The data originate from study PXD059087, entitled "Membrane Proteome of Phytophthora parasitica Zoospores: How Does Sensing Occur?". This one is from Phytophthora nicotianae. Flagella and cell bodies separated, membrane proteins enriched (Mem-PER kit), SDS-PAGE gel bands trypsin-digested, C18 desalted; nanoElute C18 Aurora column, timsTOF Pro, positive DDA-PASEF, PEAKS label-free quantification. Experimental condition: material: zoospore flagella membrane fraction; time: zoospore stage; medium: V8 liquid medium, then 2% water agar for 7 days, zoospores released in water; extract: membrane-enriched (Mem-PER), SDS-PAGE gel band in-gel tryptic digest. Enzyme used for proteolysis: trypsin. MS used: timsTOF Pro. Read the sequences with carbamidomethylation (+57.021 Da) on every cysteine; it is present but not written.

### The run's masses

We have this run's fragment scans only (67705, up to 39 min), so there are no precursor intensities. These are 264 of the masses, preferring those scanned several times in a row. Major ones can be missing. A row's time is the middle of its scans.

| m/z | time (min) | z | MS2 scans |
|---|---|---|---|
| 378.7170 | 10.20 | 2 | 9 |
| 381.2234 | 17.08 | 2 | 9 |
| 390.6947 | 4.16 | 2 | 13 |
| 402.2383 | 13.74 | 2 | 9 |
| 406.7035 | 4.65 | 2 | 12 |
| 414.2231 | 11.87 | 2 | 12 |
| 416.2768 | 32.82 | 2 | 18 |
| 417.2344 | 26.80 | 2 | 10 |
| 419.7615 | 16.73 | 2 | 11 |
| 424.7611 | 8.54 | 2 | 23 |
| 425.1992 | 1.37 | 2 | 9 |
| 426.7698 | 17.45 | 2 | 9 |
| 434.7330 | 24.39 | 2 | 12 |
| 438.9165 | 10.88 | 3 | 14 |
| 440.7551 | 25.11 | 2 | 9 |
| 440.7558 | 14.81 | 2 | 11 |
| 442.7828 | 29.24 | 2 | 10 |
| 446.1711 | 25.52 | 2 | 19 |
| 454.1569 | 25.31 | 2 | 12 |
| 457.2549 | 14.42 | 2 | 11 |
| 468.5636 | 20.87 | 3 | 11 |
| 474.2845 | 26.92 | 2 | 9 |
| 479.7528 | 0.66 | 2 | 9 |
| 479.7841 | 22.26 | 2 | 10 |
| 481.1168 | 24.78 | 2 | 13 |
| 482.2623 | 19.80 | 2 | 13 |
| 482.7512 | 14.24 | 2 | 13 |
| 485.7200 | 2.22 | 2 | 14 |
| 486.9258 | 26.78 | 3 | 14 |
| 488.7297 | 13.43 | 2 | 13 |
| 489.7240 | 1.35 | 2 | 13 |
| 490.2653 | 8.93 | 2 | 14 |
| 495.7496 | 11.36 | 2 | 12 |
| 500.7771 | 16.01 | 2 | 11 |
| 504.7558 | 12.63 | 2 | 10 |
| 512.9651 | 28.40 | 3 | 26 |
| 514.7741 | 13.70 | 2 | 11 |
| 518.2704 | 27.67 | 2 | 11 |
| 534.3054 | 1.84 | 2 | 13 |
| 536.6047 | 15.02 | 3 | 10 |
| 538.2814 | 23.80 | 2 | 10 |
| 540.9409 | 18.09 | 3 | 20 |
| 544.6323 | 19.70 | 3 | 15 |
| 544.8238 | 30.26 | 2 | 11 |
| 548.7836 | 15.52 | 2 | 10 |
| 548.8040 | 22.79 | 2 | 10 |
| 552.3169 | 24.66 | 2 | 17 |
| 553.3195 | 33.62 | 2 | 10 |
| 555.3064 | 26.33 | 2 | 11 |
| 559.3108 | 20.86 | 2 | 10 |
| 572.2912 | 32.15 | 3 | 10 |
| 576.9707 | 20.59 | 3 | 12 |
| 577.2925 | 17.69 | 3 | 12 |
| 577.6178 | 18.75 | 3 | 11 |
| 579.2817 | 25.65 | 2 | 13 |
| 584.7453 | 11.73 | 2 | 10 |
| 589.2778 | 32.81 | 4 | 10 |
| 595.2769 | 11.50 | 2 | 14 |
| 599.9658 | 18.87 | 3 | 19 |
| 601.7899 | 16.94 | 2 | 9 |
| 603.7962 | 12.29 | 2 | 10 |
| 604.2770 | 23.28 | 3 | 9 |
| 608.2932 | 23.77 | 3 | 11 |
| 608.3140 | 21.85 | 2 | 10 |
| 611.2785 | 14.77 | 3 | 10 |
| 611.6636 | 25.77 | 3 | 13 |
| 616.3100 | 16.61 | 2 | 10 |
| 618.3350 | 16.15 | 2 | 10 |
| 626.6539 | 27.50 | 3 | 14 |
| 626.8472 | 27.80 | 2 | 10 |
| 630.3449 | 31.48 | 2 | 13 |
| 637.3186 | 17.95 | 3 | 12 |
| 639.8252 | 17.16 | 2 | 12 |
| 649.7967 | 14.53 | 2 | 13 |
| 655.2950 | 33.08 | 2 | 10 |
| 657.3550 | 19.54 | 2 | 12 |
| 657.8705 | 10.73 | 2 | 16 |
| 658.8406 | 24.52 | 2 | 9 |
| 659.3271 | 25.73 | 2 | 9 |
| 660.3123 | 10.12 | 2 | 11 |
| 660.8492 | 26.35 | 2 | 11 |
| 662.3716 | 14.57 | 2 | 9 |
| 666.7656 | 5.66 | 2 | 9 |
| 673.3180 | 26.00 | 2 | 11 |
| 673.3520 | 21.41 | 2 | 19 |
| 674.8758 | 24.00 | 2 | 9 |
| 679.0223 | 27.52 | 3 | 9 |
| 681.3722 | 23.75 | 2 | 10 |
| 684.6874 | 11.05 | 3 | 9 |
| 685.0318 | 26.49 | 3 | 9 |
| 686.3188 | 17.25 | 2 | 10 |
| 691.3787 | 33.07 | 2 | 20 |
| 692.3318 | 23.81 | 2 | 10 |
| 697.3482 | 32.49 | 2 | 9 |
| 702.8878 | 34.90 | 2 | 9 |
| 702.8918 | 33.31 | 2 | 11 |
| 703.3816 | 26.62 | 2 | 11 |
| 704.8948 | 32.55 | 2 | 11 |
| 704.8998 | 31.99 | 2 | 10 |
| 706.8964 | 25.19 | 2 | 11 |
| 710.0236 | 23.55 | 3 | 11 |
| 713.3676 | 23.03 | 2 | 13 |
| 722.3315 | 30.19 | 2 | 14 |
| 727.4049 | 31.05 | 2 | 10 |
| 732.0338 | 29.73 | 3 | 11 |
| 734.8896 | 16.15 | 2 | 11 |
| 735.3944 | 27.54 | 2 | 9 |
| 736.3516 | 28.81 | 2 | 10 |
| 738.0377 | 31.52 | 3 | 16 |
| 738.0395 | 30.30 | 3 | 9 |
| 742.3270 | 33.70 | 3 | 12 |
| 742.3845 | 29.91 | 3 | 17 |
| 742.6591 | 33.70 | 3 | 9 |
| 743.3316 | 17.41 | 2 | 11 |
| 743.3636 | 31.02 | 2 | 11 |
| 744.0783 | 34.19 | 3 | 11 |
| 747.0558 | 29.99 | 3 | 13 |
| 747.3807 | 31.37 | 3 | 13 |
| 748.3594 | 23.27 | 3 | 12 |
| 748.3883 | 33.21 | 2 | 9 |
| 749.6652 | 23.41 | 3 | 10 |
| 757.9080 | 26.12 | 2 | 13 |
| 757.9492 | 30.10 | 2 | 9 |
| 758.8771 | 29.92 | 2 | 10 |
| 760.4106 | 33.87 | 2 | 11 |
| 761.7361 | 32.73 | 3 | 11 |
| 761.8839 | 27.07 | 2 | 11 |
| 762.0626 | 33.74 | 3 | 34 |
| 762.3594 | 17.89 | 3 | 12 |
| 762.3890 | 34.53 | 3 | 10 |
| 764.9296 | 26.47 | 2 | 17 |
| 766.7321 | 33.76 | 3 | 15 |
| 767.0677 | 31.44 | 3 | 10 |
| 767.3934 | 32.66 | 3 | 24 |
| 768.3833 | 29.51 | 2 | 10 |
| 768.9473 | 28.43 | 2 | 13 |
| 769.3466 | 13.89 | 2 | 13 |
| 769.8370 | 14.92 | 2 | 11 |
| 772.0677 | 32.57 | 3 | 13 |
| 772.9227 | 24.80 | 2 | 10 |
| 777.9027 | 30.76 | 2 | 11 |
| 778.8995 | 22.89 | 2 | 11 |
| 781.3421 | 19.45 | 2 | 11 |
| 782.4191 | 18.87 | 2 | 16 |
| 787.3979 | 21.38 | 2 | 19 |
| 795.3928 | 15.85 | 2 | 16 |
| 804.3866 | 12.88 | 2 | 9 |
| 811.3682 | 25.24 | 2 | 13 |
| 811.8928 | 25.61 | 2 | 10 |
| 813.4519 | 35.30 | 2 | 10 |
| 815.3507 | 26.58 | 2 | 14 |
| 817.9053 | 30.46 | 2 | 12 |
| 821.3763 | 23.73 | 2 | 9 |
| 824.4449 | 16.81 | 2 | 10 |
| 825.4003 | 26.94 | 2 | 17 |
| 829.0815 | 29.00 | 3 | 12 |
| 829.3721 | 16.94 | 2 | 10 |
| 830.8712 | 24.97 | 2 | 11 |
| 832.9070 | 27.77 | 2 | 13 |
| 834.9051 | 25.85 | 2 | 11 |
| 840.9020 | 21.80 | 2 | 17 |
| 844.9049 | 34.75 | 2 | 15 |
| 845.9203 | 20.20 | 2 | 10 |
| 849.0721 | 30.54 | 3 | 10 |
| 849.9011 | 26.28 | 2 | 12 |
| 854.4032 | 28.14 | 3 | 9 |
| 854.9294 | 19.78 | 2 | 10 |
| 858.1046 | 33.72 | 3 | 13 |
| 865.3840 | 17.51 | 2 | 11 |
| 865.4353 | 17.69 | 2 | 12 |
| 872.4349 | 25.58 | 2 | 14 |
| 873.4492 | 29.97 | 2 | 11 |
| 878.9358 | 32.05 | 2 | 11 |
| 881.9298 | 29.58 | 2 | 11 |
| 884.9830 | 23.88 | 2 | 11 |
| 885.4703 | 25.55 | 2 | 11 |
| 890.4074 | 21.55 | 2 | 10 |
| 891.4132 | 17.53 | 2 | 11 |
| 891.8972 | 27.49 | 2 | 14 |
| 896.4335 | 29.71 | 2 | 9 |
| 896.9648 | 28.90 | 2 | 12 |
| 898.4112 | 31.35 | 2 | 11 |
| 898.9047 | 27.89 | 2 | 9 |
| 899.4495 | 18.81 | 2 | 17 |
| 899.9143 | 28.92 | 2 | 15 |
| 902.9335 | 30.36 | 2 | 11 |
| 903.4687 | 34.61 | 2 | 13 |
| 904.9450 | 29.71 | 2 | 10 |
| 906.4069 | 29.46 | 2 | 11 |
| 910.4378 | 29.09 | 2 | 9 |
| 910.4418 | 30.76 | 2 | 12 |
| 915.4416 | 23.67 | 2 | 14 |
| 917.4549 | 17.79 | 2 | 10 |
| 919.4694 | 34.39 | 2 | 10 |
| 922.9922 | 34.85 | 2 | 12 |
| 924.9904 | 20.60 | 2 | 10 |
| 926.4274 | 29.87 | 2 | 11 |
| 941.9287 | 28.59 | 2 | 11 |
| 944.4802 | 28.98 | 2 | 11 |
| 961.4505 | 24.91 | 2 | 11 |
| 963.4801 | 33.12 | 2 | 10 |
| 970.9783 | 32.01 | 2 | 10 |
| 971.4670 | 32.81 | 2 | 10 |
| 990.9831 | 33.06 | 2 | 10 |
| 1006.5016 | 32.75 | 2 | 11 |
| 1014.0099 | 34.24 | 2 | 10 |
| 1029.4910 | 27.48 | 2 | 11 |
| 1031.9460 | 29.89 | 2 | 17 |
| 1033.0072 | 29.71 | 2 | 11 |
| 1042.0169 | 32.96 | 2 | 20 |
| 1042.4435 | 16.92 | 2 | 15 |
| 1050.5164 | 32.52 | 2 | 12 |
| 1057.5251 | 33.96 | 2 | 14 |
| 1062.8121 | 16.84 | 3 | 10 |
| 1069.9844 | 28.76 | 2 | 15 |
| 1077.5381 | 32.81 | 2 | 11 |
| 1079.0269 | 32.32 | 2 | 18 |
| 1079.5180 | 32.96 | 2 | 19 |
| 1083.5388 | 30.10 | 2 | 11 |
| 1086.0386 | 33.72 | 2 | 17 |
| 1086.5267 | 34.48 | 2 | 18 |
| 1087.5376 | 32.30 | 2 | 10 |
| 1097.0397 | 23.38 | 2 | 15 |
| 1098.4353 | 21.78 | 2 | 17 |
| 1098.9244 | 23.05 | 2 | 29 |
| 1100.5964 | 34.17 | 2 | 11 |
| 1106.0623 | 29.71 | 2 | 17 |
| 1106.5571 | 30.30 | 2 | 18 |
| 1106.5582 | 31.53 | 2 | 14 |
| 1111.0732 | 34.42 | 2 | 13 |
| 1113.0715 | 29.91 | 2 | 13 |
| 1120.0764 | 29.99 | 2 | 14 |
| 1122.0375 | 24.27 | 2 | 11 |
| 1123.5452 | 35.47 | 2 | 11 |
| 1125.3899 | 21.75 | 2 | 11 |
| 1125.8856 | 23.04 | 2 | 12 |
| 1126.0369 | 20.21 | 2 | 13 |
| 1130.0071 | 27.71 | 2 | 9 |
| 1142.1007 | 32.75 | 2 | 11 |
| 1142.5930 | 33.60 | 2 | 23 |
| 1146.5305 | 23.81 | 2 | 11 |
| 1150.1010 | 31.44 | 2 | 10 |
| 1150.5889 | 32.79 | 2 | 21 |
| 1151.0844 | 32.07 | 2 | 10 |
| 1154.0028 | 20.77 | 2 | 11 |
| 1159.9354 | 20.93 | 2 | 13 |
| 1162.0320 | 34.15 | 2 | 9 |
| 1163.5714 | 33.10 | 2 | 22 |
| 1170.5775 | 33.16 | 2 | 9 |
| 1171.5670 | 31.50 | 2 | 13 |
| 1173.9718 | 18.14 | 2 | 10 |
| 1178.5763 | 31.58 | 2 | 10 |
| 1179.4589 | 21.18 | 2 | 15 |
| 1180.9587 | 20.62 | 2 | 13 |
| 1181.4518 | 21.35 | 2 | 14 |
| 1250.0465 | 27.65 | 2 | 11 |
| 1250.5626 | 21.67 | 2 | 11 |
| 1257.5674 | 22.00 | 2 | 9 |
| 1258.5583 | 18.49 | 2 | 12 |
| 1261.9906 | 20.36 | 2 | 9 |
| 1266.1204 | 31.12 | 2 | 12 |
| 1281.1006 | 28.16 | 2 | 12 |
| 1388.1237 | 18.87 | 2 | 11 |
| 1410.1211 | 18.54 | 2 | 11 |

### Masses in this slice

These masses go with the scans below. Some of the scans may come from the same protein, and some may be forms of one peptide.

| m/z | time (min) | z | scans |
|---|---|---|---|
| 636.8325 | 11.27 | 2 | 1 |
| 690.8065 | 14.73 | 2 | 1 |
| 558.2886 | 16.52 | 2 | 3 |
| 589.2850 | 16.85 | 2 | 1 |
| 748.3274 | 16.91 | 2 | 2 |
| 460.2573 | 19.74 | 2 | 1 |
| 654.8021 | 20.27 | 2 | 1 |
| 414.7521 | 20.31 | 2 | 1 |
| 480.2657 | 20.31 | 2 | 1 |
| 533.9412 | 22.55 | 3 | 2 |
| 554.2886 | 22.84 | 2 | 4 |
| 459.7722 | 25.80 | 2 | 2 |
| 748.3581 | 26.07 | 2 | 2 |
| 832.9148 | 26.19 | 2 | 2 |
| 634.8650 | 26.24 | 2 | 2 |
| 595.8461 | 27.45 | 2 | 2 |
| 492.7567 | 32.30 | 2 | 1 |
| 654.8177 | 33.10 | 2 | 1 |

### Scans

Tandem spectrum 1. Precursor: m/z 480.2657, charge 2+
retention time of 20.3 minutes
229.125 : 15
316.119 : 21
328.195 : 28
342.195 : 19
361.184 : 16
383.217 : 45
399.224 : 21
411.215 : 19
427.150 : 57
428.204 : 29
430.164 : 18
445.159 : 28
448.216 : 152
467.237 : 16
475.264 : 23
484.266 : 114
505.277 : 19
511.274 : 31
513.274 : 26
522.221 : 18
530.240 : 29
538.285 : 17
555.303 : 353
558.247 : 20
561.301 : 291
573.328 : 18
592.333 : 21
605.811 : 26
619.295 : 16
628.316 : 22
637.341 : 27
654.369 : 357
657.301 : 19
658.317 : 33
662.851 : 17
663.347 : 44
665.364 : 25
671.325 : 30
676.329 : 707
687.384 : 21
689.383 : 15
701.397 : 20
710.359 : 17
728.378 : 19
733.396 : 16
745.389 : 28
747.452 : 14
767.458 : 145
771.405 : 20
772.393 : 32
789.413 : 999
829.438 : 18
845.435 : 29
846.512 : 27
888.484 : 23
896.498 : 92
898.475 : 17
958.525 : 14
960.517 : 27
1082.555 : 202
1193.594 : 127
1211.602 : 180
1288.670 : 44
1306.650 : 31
Candidate: AVLDLSADR
Match confidence: 99%
Also possible: n/a
Explained peaks: 361.184 -> y3 | 399.224 -> b4 | 448.216 -> y4 | 561.301 -> y5 | 658.317 -> y6-18 | 676.329 -> y6 | 771.405 -> y7-18 | 772.393 -> y7-17 | 789.413 -> y7 | 888.484 -> y8

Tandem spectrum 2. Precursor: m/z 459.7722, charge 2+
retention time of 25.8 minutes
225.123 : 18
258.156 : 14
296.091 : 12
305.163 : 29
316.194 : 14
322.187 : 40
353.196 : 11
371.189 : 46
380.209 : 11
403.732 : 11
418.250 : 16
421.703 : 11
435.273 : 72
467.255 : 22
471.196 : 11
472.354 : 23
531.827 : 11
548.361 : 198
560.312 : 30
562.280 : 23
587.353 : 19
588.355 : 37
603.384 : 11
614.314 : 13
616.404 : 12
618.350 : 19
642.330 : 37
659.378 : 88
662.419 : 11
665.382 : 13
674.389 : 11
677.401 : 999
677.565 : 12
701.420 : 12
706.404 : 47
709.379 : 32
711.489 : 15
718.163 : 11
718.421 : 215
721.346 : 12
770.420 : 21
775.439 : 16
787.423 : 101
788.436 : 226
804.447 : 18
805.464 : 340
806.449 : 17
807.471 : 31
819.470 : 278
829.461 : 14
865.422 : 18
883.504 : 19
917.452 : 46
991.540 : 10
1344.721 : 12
Candidate: LQEIIFR
Match confidence: 99%
Also possible: n/a
Explained peaks: 225.123 -> b2-17 | 305.163 -> y2-17 | 322.187 -> y2 | 371.189 -> b3 | 418.250 -> y3-17 | 435.273 -> y3 | 467.255 -> b4-17 | 548.361 -> y4 | 659.378 -> y5-18 | 677.401 -> y5 | 788.436 -> y6-17 | 805.464 -> y6

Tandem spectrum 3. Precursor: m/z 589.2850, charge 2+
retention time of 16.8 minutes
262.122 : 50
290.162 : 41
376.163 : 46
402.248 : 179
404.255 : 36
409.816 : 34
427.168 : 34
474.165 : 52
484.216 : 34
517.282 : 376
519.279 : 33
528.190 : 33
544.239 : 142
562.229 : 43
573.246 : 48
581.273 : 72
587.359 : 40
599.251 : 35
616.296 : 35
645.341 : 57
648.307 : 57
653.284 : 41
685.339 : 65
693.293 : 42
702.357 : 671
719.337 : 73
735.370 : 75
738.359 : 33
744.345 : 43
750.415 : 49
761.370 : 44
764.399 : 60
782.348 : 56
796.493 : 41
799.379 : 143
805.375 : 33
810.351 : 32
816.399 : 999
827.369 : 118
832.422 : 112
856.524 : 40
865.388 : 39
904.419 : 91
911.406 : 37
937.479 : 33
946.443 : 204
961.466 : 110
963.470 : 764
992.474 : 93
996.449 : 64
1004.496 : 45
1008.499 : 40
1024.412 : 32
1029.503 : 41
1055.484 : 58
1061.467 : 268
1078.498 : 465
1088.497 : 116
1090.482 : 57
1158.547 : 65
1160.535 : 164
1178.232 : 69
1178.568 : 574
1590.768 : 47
Candidate: VDFNNADLNR
Match confidence: 99%
Also possible: n/a
Explained peaks: 262.122 -> internal FN | 376.163 -> internal FNN | 402.248 -> y3 | 702.357 -> y6 | 799.379 -> y7-17 | 816.399 -> y7 | 946.443 -> y8-17 | 963.470 -> y8 | 1061.467 -> y9-17 | 1078.498 -> y9

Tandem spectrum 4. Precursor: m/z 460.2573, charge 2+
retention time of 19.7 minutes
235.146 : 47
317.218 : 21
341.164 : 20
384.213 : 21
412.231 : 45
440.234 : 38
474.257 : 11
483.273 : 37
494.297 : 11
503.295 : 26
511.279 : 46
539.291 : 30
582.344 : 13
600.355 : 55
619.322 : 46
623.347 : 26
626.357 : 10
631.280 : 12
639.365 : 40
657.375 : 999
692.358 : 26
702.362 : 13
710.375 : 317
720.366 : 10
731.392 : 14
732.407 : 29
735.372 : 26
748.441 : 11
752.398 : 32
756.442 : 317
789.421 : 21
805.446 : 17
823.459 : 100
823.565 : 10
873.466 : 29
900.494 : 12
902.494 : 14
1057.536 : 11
Candidate: YVGPWVAK
Match confidence: 99%
Also possible: n/a
Explained peaks: 235.146 -> a2 | 317.218 -> y3 | 341.164 -> internal GPW | 503.295 -> y4 | 600.355 -> y5 | 657.375 -> y6 | 702.362 -> b6 | 756.442 -> y7

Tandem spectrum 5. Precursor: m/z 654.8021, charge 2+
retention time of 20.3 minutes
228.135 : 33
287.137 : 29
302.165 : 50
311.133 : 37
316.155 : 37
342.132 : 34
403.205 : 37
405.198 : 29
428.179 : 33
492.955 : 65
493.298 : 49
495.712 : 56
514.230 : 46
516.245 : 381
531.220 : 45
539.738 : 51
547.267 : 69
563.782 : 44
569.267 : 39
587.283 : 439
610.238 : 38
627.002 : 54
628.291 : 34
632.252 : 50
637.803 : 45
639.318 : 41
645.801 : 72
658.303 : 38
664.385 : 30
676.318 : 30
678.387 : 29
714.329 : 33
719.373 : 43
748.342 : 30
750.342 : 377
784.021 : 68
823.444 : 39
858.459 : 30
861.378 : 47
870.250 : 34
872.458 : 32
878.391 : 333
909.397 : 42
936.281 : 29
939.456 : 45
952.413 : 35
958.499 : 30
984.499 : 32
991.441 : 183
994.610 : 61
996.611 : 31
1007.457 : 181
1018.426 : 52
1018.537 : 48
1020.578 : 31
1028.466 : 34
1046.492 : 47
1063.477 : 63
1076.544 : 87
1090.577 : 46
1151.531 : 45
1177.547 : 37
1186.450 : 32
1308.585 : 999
Candidate: MGLEQYAPEDR
Match confidence: 99%
Also possible: n/a
Explained peaks: 342.132 -> internal PED | 495.712 -> y8-17(2+) | 516.245 -> y4 | 569.267 -> y5-18 | 587.283 -> y5 | 645.801 -> parent-18(2+) | 750.342 -> y6 | 861.378 -> y7-17 | 878.391 -> y7 | 1007.457 -> y8 | 1177.547 -> y10

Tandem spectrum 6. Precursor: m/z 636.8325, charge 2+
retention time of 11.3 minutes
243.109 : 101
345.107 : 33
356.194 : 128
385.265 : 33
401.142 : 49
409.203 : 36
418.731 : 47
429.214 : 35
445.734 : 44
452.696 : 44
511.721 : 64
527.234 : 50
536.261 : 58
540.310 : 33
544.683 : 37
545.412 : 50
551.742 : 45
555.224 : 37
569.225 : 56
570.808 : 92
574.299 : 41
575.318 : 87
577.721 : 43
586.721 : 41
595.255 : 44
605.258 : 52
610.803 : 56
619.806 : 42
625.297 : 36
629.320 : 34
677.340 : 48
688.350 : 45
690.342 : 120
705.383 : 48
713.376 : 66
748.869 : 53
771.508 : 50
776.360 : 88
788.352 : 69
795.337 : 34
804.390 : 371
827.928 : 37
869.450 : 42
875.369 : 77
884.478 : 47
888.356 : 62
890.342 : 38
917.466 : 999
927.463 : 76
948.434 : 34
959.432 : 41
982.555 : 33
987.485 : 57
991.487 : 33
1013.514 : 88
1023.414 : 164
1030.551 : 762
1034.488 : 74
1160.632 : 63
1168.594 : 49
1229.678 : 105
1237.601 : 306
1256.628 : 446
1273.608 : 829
Candidate: NQILNDGGSVQK
Match confidence: 90%
Also possible: n/a
Explained peaks: 243.109 -> b2 | 356.194 -> b3 | 570.808 -> y11-18(2+) | 575.318 -> y6 | 690.342 -> y7 | 804.390 -> y8 | 917.466 -> y9 | 1013.514 -> y10-17 | 1030.551 -> y10

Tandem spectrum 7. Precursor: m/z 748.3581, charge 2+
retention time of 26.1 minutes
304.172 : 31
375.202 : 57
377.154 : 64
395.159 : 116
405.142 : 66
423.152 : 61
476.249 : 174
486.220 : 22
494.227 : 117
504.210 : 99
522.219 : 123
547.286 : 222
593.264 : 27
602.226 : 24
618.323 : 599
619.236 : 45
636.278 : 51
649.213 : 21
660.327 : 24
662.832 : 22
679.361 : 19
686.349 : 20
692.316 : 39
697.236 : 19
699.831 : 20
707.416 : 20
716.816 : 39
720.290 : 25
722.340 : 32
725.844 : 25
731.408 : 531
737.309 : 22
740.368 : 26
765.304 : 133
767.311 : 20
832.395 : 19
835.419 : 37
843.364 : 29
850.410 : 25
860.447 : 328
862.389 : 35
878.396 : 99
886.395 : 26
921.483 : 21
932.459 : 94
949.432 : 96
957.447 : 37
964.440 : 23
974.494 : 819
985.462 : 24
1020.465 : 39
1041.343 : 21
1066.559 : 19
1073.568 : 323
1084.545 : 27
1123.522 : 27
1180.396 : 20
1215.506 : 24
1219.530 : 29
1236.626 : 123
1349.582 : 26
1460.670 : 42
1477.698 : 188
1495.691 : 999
Candidate: GDSYVNEIAATAER
Match confidence: 99%
Also possible: n/a
Explained peaks: 375.202 -> y3 | 395.159 -> a4 | 405.142 -> b4-18 | 423.152 -> b4 | 476.249 -> y4 | 494.227 -> a5 | 504.210 -> b5-18 | 522.219 -> b5 | 547.286 -> y5 | 618.323 -> y6 | 619.236 -> b6-17 | 731.408 -> y7 | 737.309 -> a7 | 765.304 -> b7 | 860.447 -> y8 | 878.396 -> b8 | 949.432 -> b9 | 974.494 -> y9 | 1020.465 -> b10 | 1073.568 -> y10 | 1236.626 -> y11

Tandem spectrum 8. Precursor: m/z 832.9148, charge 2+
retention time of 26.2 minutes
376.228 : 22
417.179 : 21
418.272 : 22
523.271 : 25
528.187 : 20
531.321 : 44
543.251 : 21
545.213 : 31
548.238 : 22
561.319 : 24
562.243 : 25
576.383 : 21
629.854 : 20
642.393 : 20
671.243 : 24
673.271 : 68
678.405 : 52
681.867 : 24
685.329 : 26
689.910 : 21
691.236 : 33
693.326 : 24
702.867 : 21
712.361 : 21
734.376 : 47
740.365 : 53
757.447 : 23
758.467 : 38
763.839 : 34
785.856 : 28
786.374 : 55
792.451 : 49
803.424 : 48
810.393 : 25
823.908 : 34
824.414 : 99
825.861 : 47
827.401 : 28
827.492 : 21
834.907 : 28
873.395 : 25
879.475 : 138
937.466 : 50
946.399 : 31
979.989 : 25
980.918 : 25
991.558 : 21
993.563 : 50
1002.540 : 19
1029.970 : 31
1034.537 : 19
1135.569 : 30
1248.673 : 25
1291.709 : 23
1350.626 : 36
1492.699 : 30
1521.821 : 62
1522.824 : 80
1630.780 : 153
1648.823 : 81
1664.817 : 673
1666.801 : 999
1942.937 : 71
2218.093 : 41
Candidate: AACNQQLSNFSGVIR
Match confidence: 99%
Also possible: n/a
Explained peaks: 528.187 -> b5-17 | 531.321 -> y5 | 545.213 -> b5 | 673.271 -> b6 | 678.405 -> y6 | 681.867 -> y12(2+) | 786.374 -> b7 | 792.451 -> y7 | 823.908 -> parent-18(2+) | 824.414 -> parent-17(2+) | 873.395 -> b8 | 879.475 -> y8 | 1248.673 -> y11

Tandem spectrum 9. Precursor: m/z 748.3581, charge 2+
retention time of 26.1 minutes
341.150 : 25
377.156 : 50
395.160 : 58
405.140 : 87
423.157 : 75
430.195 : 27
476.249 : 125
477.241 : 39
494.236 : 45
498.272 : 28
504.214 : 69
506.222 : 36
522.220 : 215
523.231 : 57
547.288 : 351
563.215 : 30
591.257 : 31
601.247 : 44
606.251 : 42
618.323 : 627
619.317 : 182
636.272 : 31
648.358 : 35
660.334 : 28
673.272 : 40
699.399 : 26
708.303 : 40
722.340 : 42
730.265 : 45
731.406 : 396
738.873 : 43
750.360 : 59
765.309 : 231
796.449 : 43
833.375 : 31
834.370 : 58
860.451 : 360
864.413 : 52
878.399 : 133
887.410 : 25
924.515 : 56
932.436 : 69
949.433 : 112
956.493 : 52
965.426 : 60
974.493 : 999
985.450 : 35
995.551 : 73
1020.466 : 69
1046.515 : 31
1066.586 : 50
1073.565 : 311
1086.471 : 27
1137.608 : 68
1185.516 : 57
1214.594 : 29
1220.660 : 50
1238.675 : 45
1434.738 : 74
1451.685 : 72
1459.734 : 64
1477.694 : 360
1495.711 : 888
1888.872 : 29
The same precursor as scan 7 and at about the same time. Recurring here: scan 7's b10, y4, y5, y6, y7, y8, y9 and y10.
Candidate: GDSYVNEIAATAER
Match confidence: 99%
Also possible: n/a
Explained peaks: 395.160 -> a4 | 405.140 -> b4-18 | 423.157 -> b4 | 476.249 -> y4 | 504.214 -> b5-18 | 522.220 -> b5 | 547.288 -> y5 | 618.323 -> y6 | 636.272 -> b6 | 731.406 -> y7 | 765.309 -> b7 | 860.451 -> y8 | 878.399 -> b8 | 949.433 -> b9 | 956.493 -> y9-18 | 974.493 -> y9 | 1020.466 -> b10 | 1073.565 -> y10 | 1495.711 -> parent

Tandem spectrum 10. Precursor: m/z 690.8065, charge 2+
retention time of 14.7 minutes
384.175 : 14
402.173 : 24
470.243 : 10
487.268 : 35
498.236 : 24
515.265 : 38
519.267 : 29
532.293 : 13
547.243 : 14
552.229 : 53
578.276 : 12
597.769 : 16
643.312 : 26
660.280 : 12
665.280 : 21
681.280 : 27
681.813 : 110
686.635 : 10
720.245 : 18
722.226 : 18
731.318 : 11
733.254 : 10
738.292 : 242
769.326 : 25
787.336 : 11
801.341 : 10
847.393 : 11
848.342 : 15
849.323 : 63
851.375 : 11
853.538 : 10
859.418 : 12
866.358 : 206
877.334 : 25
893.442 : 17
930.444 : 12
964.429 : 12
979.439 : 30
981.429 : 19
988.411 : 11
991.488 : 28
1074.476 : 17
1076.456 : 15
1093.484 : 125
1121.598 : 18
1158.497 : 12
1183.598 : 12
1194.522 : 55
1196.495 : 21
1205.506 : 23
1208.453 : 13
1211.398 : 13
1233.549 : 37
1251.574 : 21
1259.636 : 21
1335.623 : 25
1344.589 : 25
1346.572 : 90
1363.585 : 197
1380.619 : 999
Candidate: WTNIQGENMCK
Match confidence: 99%
Also possible: n/a
Explained peaks: 384.175 -> b3-18 | 402.173 -> b3 | 487.268 -> a4 | 498.236 -> b4-17 | 515.265 -> b4 | 547.243 -> y9(2+) | 552.229 -> y4 | 597.769 -> y10(2+) | 643.312 -> b5 | 681.280 -> y5 | 681.813 -> parent-18(2+) | 738.292 -> y6 | 848.342 -> y7-18 | 849.323 -> y7-17 | 866.358 -> y7 | 979.439 -> y8 | 1074.476 -> b9 | 1076.456 -> y9-17 | 1093.484 -> y9 | 1194.522 -> y10 | 1380.619 -> parent

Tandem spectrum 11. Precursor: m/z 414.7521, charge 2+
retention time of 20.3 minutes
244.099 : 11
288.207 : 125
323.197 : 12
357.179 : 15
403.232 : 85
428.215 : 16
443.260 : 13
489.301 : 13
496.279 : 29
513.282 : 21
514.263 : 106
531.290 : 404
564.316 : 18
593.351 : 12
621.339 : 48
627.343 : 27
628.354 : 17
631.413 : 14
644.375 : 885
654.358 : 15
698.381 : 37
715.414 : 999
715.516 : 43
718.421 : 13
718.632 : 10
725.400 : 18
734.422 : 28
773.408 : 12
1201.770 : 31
Candidate: LALQDIR
Match confidence: 95%
Also possible: n/a
Explained peaks: 288.207 -> y2 | 357.179 -> internal LQD | 403.232 -> y3 | 428.215 -> internal ALQD | 513.282 -> y4-18 | 514.263 -> y4-17 | 531.290 -> y4 | 627.343 -> y5-17 | 644.375 -> y5 | 698.381 -> y6-17 | 715.414 -> y6

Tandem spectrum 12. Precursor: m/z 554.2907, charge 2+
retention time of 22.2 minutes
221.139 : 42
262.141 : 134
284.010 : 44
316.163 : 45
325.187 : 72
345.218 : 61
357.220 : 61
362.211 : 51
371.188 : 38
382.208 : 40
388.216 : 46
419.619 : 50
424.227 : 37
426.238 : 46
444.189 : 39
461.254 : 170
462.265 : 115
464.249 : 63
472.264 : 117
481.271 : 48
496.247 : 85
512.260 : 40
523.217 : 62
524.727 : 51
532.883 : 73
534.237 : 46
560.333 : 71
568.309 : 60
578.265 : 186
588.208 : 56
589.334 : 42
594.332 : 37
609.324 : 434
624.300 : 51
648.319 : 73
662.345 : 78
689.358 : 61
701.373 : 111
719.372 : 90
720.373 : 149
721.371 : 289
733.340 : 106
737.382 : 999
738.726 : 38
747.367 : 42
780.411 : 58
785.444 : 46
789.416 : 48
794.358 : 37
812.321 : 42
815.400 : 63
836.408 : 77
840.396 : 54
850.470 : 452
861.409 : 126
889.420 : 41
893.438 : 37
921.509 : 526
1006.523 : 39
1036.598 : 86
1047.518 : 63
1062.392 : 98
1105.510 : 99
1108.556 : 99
Candidate: ADAIQFTVDK
Match confidence: 99%
Also possible: n/a
Explained peaks: 262.141 -> y2 | 371.188 -> b4 | 461.254 -> y8(2+) | 462.265 -> y4 | 609.324 -> y5 | 719.372 -> y6-18 | 737.382 -> y6 | 747.367 -> b7 | 850.470 -> y7 | 921.509 -> y8

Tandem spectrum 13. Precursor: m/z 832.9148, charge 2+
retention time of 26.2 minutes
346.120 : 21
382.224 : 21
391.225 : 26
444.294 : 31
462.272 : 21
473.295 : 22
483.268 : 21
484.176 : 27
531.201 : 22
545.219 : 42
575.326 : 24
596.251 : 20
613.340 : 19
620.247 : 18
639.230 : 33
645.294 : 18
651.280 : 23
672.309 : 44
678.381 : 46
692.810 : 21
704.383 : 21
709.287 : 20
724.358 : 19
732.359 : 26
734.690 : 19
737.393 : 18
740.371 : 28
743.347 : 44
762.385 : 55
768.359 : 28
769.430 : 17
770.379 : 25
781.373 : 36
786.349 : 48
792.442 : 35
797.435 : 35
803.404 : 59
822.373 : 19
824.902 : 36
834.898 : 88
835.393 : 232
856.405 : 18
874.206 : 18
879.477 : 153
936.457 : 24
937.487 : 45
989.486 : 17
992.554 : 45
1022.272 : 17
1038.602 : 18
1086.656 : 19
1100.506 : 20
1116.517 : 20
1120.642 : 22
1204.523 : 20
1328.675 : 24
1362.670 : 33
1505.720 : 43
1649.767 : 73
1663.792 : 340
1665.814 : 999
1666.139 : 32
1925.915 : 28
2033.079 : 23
Same precursor as scan 8 and at about the same time. The peaks in common include scan 8's b5, y7 and y8.
Candidate: AACNQQLSNFSGVIR
Match confidence: 90%
Also possible: n/a
Explained peaks: 444.294 -> y4 | 545.219 -> b5 | 678.381 -> y6 | 768.359 -> b7-18 | 786.349 -> b7 | 792.442 -> y7 | 879.477 -> y8 | 992.554 -> y9 | 1204.523 -> b11-17 | 1505.720 -> y13-17

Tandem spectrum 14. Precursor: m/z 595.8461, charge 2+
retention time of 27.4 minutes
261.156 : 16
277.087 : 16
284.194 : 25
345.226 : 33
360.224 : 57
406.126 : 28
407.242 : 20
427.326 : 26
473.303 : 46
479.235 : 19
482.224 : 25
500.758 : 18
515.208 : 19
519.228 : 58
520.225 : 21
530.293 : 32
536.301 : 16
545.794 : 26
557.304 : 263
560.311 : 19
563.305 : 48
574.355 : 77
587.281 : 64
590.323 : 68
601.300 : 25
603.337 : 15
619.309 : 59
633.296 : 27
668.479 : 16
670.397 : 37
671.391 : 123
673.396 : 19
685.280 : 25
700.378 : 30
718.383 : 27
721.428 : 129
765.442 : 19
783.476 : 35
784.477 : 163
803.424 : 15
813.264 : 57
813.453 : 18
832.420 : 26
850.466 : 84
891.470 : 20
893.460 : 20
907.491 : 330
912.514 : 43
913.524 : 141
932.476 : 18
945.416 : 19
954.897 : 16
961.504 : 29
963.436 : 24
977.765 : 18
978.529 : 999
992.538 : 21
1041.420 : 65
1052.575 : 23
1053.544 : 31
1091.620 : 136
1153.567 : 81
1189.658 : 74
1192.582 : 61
Candidate: VLAGEFTIVNK
Match confidence: 99%
Also possible: n/a
Explained peaks: 261.156 -> y2 | 284.194 -> b3 | 360.224 -> y3 | 473.303 -> y4 | 574.355 -> y5 | 700.378 -> b7-18 | 718.383 -> b7 | 721.428 -> y6 | 813.453 -> b8-18 | 850.466 -> y7 | 907.491 -> y8 | 912.514 -> b9-18 | 961.504 -> y9-17 | 978.529 -> y9 | 1091.620 -> y10
Probable co-eluting peptide: M[Oxidation]EELLPDGLR [z=2] - 277.087 -> b2 | 345.226 -> y3 | 406.126 -> b3 | 557.304 -> y5 | 783.476 -> y7

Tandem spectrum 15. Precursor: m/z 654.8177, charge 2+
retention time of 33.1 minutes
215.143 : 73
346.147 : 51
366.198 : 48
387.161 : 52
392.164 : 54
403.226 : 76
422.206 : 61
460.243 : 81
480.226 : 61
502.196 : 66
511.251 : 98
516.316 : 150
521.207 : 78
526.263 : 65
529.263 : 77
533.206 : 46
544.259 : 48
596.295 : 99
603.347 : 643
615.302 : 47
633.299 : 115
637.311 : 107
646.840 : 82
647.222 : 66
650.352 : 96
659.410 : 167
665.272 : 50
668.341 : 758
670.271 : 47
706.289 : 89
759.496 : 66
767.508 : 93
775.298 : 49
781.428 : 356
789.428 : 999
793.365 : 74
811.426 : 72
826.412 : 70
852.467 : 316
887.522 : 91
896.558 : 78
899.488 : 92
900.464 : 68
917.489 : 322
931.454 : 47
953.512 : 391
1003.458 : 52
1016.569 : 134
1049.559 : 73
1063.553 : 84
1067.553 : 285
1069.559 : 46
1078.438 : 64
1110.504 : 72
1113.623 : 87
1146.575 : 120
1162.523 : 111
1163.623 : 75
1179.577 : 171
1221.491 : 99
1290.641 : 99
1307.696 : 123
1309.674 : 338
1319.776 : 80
Candidate: EDFQWSLIDR
Match confidence: 99%
Also possible: n/a
Explained peaks: 403.226 -> y3 | 502.196 -> b4-18 | 516.316 -> y4 | 603.347 -> y5 | 706.289 -> b5 | 775.298 -> b6-18 | 789.428 -> y6 | 899.488 -> y7-18 | 900.464 -> y7-17 | 917.489 -> y7 | 1179.577 -> y9

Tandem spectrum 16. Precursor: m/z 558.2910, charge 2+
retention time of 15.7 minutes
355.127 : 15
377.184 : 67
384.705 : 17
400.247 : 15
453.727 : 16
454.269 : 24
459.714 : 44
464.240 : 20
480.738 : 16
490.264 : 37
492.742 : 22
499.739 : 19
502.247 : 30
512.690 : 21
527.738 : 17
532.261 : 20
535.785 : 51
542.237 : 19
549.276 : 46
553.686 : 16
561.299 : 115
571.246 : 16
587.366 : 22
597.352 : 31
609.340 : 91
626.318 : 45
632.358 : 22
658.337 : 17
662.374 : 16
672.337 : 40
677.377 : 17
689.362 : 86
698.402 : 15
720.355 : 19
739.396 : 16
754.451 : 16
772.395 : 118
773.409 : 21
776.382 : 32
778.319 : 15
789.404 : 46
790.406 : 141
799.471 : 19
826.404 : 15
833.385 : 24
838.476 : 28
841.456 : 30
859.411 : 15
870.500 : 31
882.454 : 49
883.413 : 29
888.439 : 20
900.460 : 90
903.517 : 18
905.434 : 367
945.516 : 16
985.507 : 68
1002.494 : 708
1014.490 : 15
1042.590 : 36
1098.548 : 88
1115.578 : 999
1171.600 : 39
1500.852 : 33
Candidate: LPDTQALSDR
Match confidence: 99%
Also possible: n/a
Explained peaks: 377.184 -> y3 | 490.264 -> y4 | 492.742 -> y9-18(2+) | 549.276 -> parent-18(2+) | 561.299 -> y5 | 626.318 -> b6 | 672.337 -> y6-17 | 689.362 -> y6 | 739.396 -> b7 | 772.395 -> y7-18 | 790.406 -> y7 | 905.434 -> y8 | 1002.494 -> y9 | 1115.578 -> parent

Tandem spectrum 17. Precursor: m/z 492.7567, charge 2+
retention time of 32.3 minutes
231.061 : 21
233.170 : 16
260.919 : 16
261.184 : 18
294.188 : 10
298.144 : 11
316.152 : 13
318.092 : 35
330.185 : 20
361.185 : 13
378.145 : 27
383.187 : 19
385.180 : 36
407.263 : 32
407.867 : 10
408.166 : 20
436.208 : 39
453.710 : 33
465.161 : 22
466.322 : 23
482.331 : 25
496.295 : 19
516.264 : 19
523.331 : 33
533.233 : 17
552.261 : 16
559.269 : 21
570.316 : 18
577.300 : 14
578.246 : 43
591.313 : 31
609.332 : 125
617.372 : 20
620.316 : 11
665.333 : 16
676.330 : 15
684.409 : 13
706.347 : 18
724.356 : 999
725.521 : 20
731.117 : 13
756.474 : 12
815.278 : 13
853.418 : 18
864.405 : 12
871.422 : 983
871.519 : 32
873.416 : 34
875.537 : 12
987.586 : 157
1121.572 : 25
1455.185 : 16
Candidate: LFDDSLFK
Match confidence: 99%
Also possible: n/a
Explained peaks: 231.061 -> internal DD | 316.152 -> internal DSL | 318.092 -> internal DDS | 407.263 -> y3 | 436.208 -> y7(2+) | 465.161 -> internal FDDS | 578.246 -> b5 | 591.313 -> y5-18 | 609.332 -> y5 | 706.347 -> y6-18 | 724.356 -> y6 | 853.418 -> y7-18 | 871.422 -> y7

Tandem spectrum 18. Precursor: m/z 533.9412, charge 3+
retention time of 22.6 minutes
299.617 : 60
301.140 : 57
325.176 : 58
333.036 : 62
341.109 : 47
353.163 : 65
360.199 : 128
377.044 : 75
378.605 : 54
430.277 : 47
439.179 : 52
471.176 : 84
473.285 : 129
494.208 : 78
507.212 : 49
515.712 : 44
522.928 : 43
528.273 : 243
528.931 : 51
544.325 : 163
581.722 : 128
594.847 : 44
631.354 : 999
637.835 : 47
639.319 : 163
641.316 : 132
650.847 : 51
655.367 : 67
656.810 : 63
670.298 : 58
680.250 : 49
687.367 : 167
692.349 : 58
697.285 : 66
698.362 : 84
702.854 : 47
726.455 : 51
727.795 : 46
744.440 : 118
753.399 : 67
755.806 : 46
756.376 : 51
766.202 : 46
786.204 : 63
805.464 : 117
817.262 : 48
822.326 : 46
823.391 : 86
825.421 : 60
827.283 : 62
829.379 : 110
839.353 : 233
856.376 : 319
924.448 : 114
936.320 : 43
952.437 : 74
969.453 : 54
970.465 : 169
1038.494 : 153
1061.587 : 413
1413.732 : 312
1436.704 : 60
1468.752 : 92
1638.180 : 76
Candidate: WNTHPGYISALANR
Match confidence: 99%
Also possible: n/a
Explained peaks: 360.199 -> y3 | 473.285 -> y4 | 528.273 -> parent-17(3+) | 544.325 -> y5 | 631.354 -> y6 | 698.362 -> y13-18(2+) | 744.440 -> y7 | 839.353 -> b7-17 | 856.376 -> b7 | 952.437 -> b8-17 | 969.453 -> b8 | 1038.494 -> b9-18 | 1061.587 -> y10 | 1413.732 -> y13

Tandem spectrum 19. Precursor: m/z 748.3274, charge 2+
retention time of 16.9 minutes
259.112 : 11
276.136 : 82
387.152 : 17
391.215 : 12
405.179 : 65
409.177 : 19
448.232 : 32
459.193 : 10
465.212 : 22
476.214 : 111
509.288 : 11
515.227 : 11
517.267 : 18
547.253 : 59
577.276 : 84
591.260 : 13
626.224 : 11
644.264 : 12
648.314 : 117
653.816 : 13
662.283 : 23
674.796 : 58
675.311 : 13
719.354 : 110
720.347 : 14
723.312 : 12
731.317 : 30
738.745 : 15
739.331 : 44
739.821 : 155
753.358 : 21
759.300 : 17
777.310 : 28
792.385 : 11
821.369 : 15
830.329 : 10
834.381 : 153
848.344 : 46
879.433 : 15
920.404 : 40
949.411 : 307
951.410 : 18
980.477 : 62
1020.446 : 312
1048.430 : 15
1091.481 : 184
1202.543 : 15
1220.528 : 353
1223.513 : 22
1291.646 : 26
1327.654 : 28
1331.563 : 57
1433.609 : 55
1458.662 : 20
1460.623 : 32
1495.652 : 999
Candidate: FQEAADDAAECIR
Match confidence: 99%
Also possible: n/a
Explained peaks: 259.112 -> b2-17 | 276.136 -> b2 | 387.152 -> internal EAAD | 405.179 -> b3 | 409.177 -> y7-17(2+) | 448.232 -> y3 | 459.193 -> b4-17 | 476.214 -> b4 | 547.253 -> b5 | 577.276 -> y4 | 644.264 -> b6-18 | 648.314 -> y5 | 662.283 -> b6 | 674.796 -> y12(2+) | 719.354 -> y6 | 739.331 -> parent-18(2+) | 739.821 -> parent-17(2+) | 759.300 -> b7-18 | 777.310 -> b7 | 830.329 -> b8-18 | 834.381 -> y7 | 848.344 -> b8 | 949.411 -> y8 | 1020.446 -> y9 | 1048.430 -> b10 | 1091.481 -> y10 | 1220.528 -> y11 | 1331.563 -> y12-17 | 1495.652 -> parent
Probable co-eluting peptide: TSSQITSDVIGNM[Oxidation]K [z=2] - 465.212 -> y4 | 517.267 -> b5 | 879.433 -> y8 | 980.477 -> y9

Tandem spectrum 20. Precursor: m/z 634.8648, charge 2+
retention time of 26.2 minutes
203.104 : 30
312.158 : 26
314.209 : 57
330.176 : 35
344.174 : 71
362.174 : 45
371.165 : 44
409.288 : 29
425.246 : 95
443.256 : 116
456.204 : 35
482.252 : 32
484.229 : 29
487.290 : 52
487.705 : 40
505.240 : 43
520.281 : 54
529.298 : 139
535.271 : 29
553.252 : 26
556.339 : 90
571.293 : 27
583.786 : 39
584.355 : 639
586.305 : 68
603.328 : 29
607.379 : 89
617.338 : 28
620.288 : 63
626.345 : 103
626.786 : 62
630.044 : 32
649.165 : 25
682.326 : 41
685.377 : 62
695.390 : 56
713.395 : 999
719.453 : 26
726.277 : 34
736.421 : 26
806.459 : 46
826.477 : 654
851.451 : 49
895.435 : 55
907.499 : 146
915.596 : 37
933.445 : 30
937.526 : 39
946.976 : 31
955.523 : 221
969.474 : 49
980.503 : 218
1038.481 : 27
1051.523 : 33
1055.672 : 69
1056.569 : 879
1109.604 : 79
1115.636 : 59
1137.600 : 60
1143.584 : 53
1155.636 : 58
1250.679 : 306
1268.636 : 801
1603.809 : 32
Candidate: LVTEIEPLQAR
Match confidence: 99%
Also possible: n/a
Explained peaks: 314.209 -> b3 | 425.246 -> b4-18 | 443.256 -> b4 | 487.290 -> y4 | 520.281 -> y9-17(2+) | 556.339 -> b5 | 584.355 -> y5 | 626.345 -> parent-17(2+) | 685.377 -> b6 | 695.390 -> y6-18 | 713.395 -> y6 | 826.477 -> y7 | 937.526 -> y8-18 | 955.523 -> y8 | 1056.569 -> y9 | 1155.636 -> y10

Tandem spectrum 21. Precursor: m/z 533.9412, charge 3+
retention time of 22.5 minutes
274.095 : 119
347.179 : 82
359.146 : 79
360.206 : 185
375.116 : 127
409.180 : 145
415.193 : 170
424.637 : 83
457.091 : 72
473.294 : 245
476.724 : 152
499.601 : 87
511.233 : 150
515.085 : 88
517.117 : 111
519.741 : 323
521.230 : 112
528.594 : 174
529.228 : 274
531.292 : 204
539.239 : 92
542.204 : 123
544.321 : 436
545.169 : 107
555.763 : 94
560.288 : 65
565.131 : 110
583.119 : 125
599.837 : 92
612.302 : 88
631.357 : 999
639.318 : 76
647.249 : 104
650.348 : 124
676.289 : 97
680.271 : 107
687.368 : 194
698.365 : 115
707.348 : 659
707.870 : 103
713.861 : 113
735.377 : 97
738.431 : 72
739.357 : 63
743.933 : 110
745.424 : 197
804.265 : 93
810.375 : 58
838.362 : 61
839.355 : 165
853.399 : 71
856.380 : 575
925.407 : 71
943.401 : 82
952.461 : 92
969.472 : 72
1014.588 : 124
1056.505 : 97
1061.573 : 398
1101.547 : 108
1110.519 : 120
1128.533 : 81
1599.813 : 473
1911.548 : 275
Same precursor as scan 18 and at about the same time. Recurring here: scan 18's b7, b8, y3, y4, y5, y6 and y10.
Candidate: WNTHPGYISALANR
Match confidence: 90%
Also possible: n/a
Explained peaks: 360.206 -> y3 | 473.294 -> y4 | 476.724 -> b8-17(2+) | 519.741 -> b9-18(2+) | 521.230 -> b4-18 | 531.292 -> y10(2+) | 539.239 -> b4 | 544.321 -> y5 | 555.763 -> b10-17(2+) | 612.302 -> b11-17(2+) | 631.357 -> y6 | 650.348 -> y12(2+) | 676.289 -> b6-17 | 698.365 -> y13-18(2+) | 838.362 -> b7-18 | 839.355 -> b7-17 | 856.380 -> b7 | 969.472 -> b8 | 1056.505 -> b9 | 1061.573 -> y10 | 1110.519 -> b10-17 | 1599.813 -> parent

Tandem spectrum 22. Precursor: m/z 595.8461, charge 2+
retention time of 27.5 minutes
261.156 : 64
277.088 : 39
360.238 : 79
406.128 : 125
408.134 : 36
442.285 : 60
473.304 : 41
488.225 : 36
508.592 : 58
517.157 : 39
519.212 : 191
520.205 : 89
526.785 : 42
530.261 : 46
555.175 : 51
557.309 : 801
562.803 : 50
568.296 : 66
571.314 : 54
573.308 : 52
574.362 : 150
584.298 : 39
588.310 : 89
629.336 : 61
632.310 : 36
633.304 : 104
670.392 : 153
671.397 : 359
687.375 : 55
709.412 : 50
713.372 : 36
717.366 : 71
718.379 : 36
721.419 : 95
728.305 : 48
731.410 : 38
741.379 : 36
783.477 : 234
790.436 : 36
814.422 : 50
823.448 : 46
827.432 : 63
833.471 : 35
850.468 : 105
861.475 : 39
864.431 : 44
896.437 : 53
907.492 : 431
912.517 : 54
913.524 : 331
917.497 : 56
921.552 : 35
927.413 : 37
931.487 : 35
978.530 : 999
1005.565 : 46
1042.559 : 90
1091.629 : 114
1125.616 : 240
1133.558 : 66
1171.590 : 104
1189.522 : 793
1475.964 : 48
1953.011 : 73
Same precursor as scan 14 and at about the same time. Recurring here: that scan's b7, y2, y4, y5, y6, y7, y8 and y9.
Candidate: VLAGEFTIVNK
Match confidence: 99%
Also possible: n/a
Explained peaks: 261.156 -> y2 | 473.304 -> y4 | 574.362 -> y5 | 718.379 -> b7 | 721.419 -> y6 | 850.468 -> y7 | 907.492 -> y8 | 912.517 -> b9-18 | 978.530 -> y9
Probable co-eluting peptide: M[Oxidation]EELLPDGLR [z=2] - 277.088 -> b2 | 406.128 -> b3 | 519.212 -> b4 | 557.309 -> y5 | 670.392 -> y6 | 783.477 -> y7

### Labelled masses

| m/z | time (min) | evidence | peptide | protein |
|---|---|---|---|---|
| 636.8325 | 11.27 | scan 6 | NQILNDGGSVQK | Ribonucleoside-diphosphate reductase (A0A0W8CR00) |
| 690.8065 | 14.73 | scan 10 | WTNIQGENMCK | Ferrochelatase, mitochondrial (W2P2Z9) |
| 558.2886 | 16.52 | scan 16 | LPDTQALSDR | Intraflagellar transport protein 52 (W2GHQ0) |
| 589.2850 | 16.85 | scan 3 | VDFNNADLNR | Hsp70-Hsp90 organising protein (W2GQV5) |
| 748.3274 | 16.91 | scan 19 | FQEAADDAAECIR | Hsp70-Hsp90 organising protein (W2GQV5) |
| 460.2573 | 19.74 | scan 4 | YVGPWVAK | Ferrochelatase, mitochondrial (W2P2Z9) |
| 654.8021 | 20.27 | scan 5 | MGLEQYAPEDR | Ferrochelatase, mitochondrial (W2P2Z9) |
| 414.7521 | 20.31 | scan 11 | LALQDIR | Hsp70-Hsp90 organising protein (W2GQV5) |
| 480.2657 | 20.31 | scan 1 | AVLDLSADR | Ribonucleoside-diphosphate reductase (A0A0W8CR00) |
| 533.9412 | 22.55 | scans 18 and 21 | WNTHPGYISALANR | Ferrochelatase, mitochondrial (W2P2Z9) |
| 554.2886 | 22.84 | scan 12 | ADAIQFTVDK | Ribonucleoside-diphosphate reductase (A0A0W8CR00) |
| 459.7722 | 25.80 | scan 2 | LQEIIFR | Intraflagellar transport protein 52 (W2GHQ0) |
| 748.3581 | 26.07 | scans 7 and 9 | GDSYVNEIAATAER | Ferrochelatase, mitochondrial (W2P2Z9) |
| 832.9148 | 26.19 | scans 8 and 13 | AACNQQLSNFSGVIR | Hsp70-Hsp90 organising protein (W2GQV5) |
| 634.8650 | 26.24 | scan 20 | LVTEIEPLQAR | Hsp70-Hsp90 organising protein (W2GQV5) |
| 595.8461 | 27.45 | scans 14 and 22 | VLAGEFTIVNK | Ribonucleoside-diphosphate reductase (A0A0W8CR00) |
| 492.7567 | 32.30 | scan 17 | LFDDSLFK | Intraflagellar transport protein 52 (W2GHQ0) |
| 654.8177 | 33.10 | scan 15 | EDFQWSLIDR | Ferrochelatase, mitochondrial (W2P2Z9) |

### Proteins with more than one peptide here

- Scans 1, 6, 12, 14 and 22: 4 peptides of Ribonucleoside-diphosphate reductase (AM587_10005292, A0A0W8CR00). These scans cover residues 629-639, 657-668, 690-698 and 745-754 of its 792 residues.
- Scans 2, 16 and 17: 3 peptides of Intraflagellar transport protein 52 (L915_12105, W2GHQ0). These scans cover residues 259-265, 291-300 and 318-325 of its 501 residues.
- Scans 3, 8, 11, 13, 19 and 20: 5 peptides of Hsp70-Hsp90 organising protein (AM588_10003564, W2GQV5). These scans cover residues 56-68, 103-123, 182-196 and 227-233 of its 263 residues.
- Scans 4, 5, 7, 9, 10, 15, 18 and 21: 6 peptides of Ferrochelatase, mitochondrial (L914_01404, W2P2Z9). These scans cover residues 51-58, 80-90, 162-185, 188-198 and 218-231 of its 369 residues.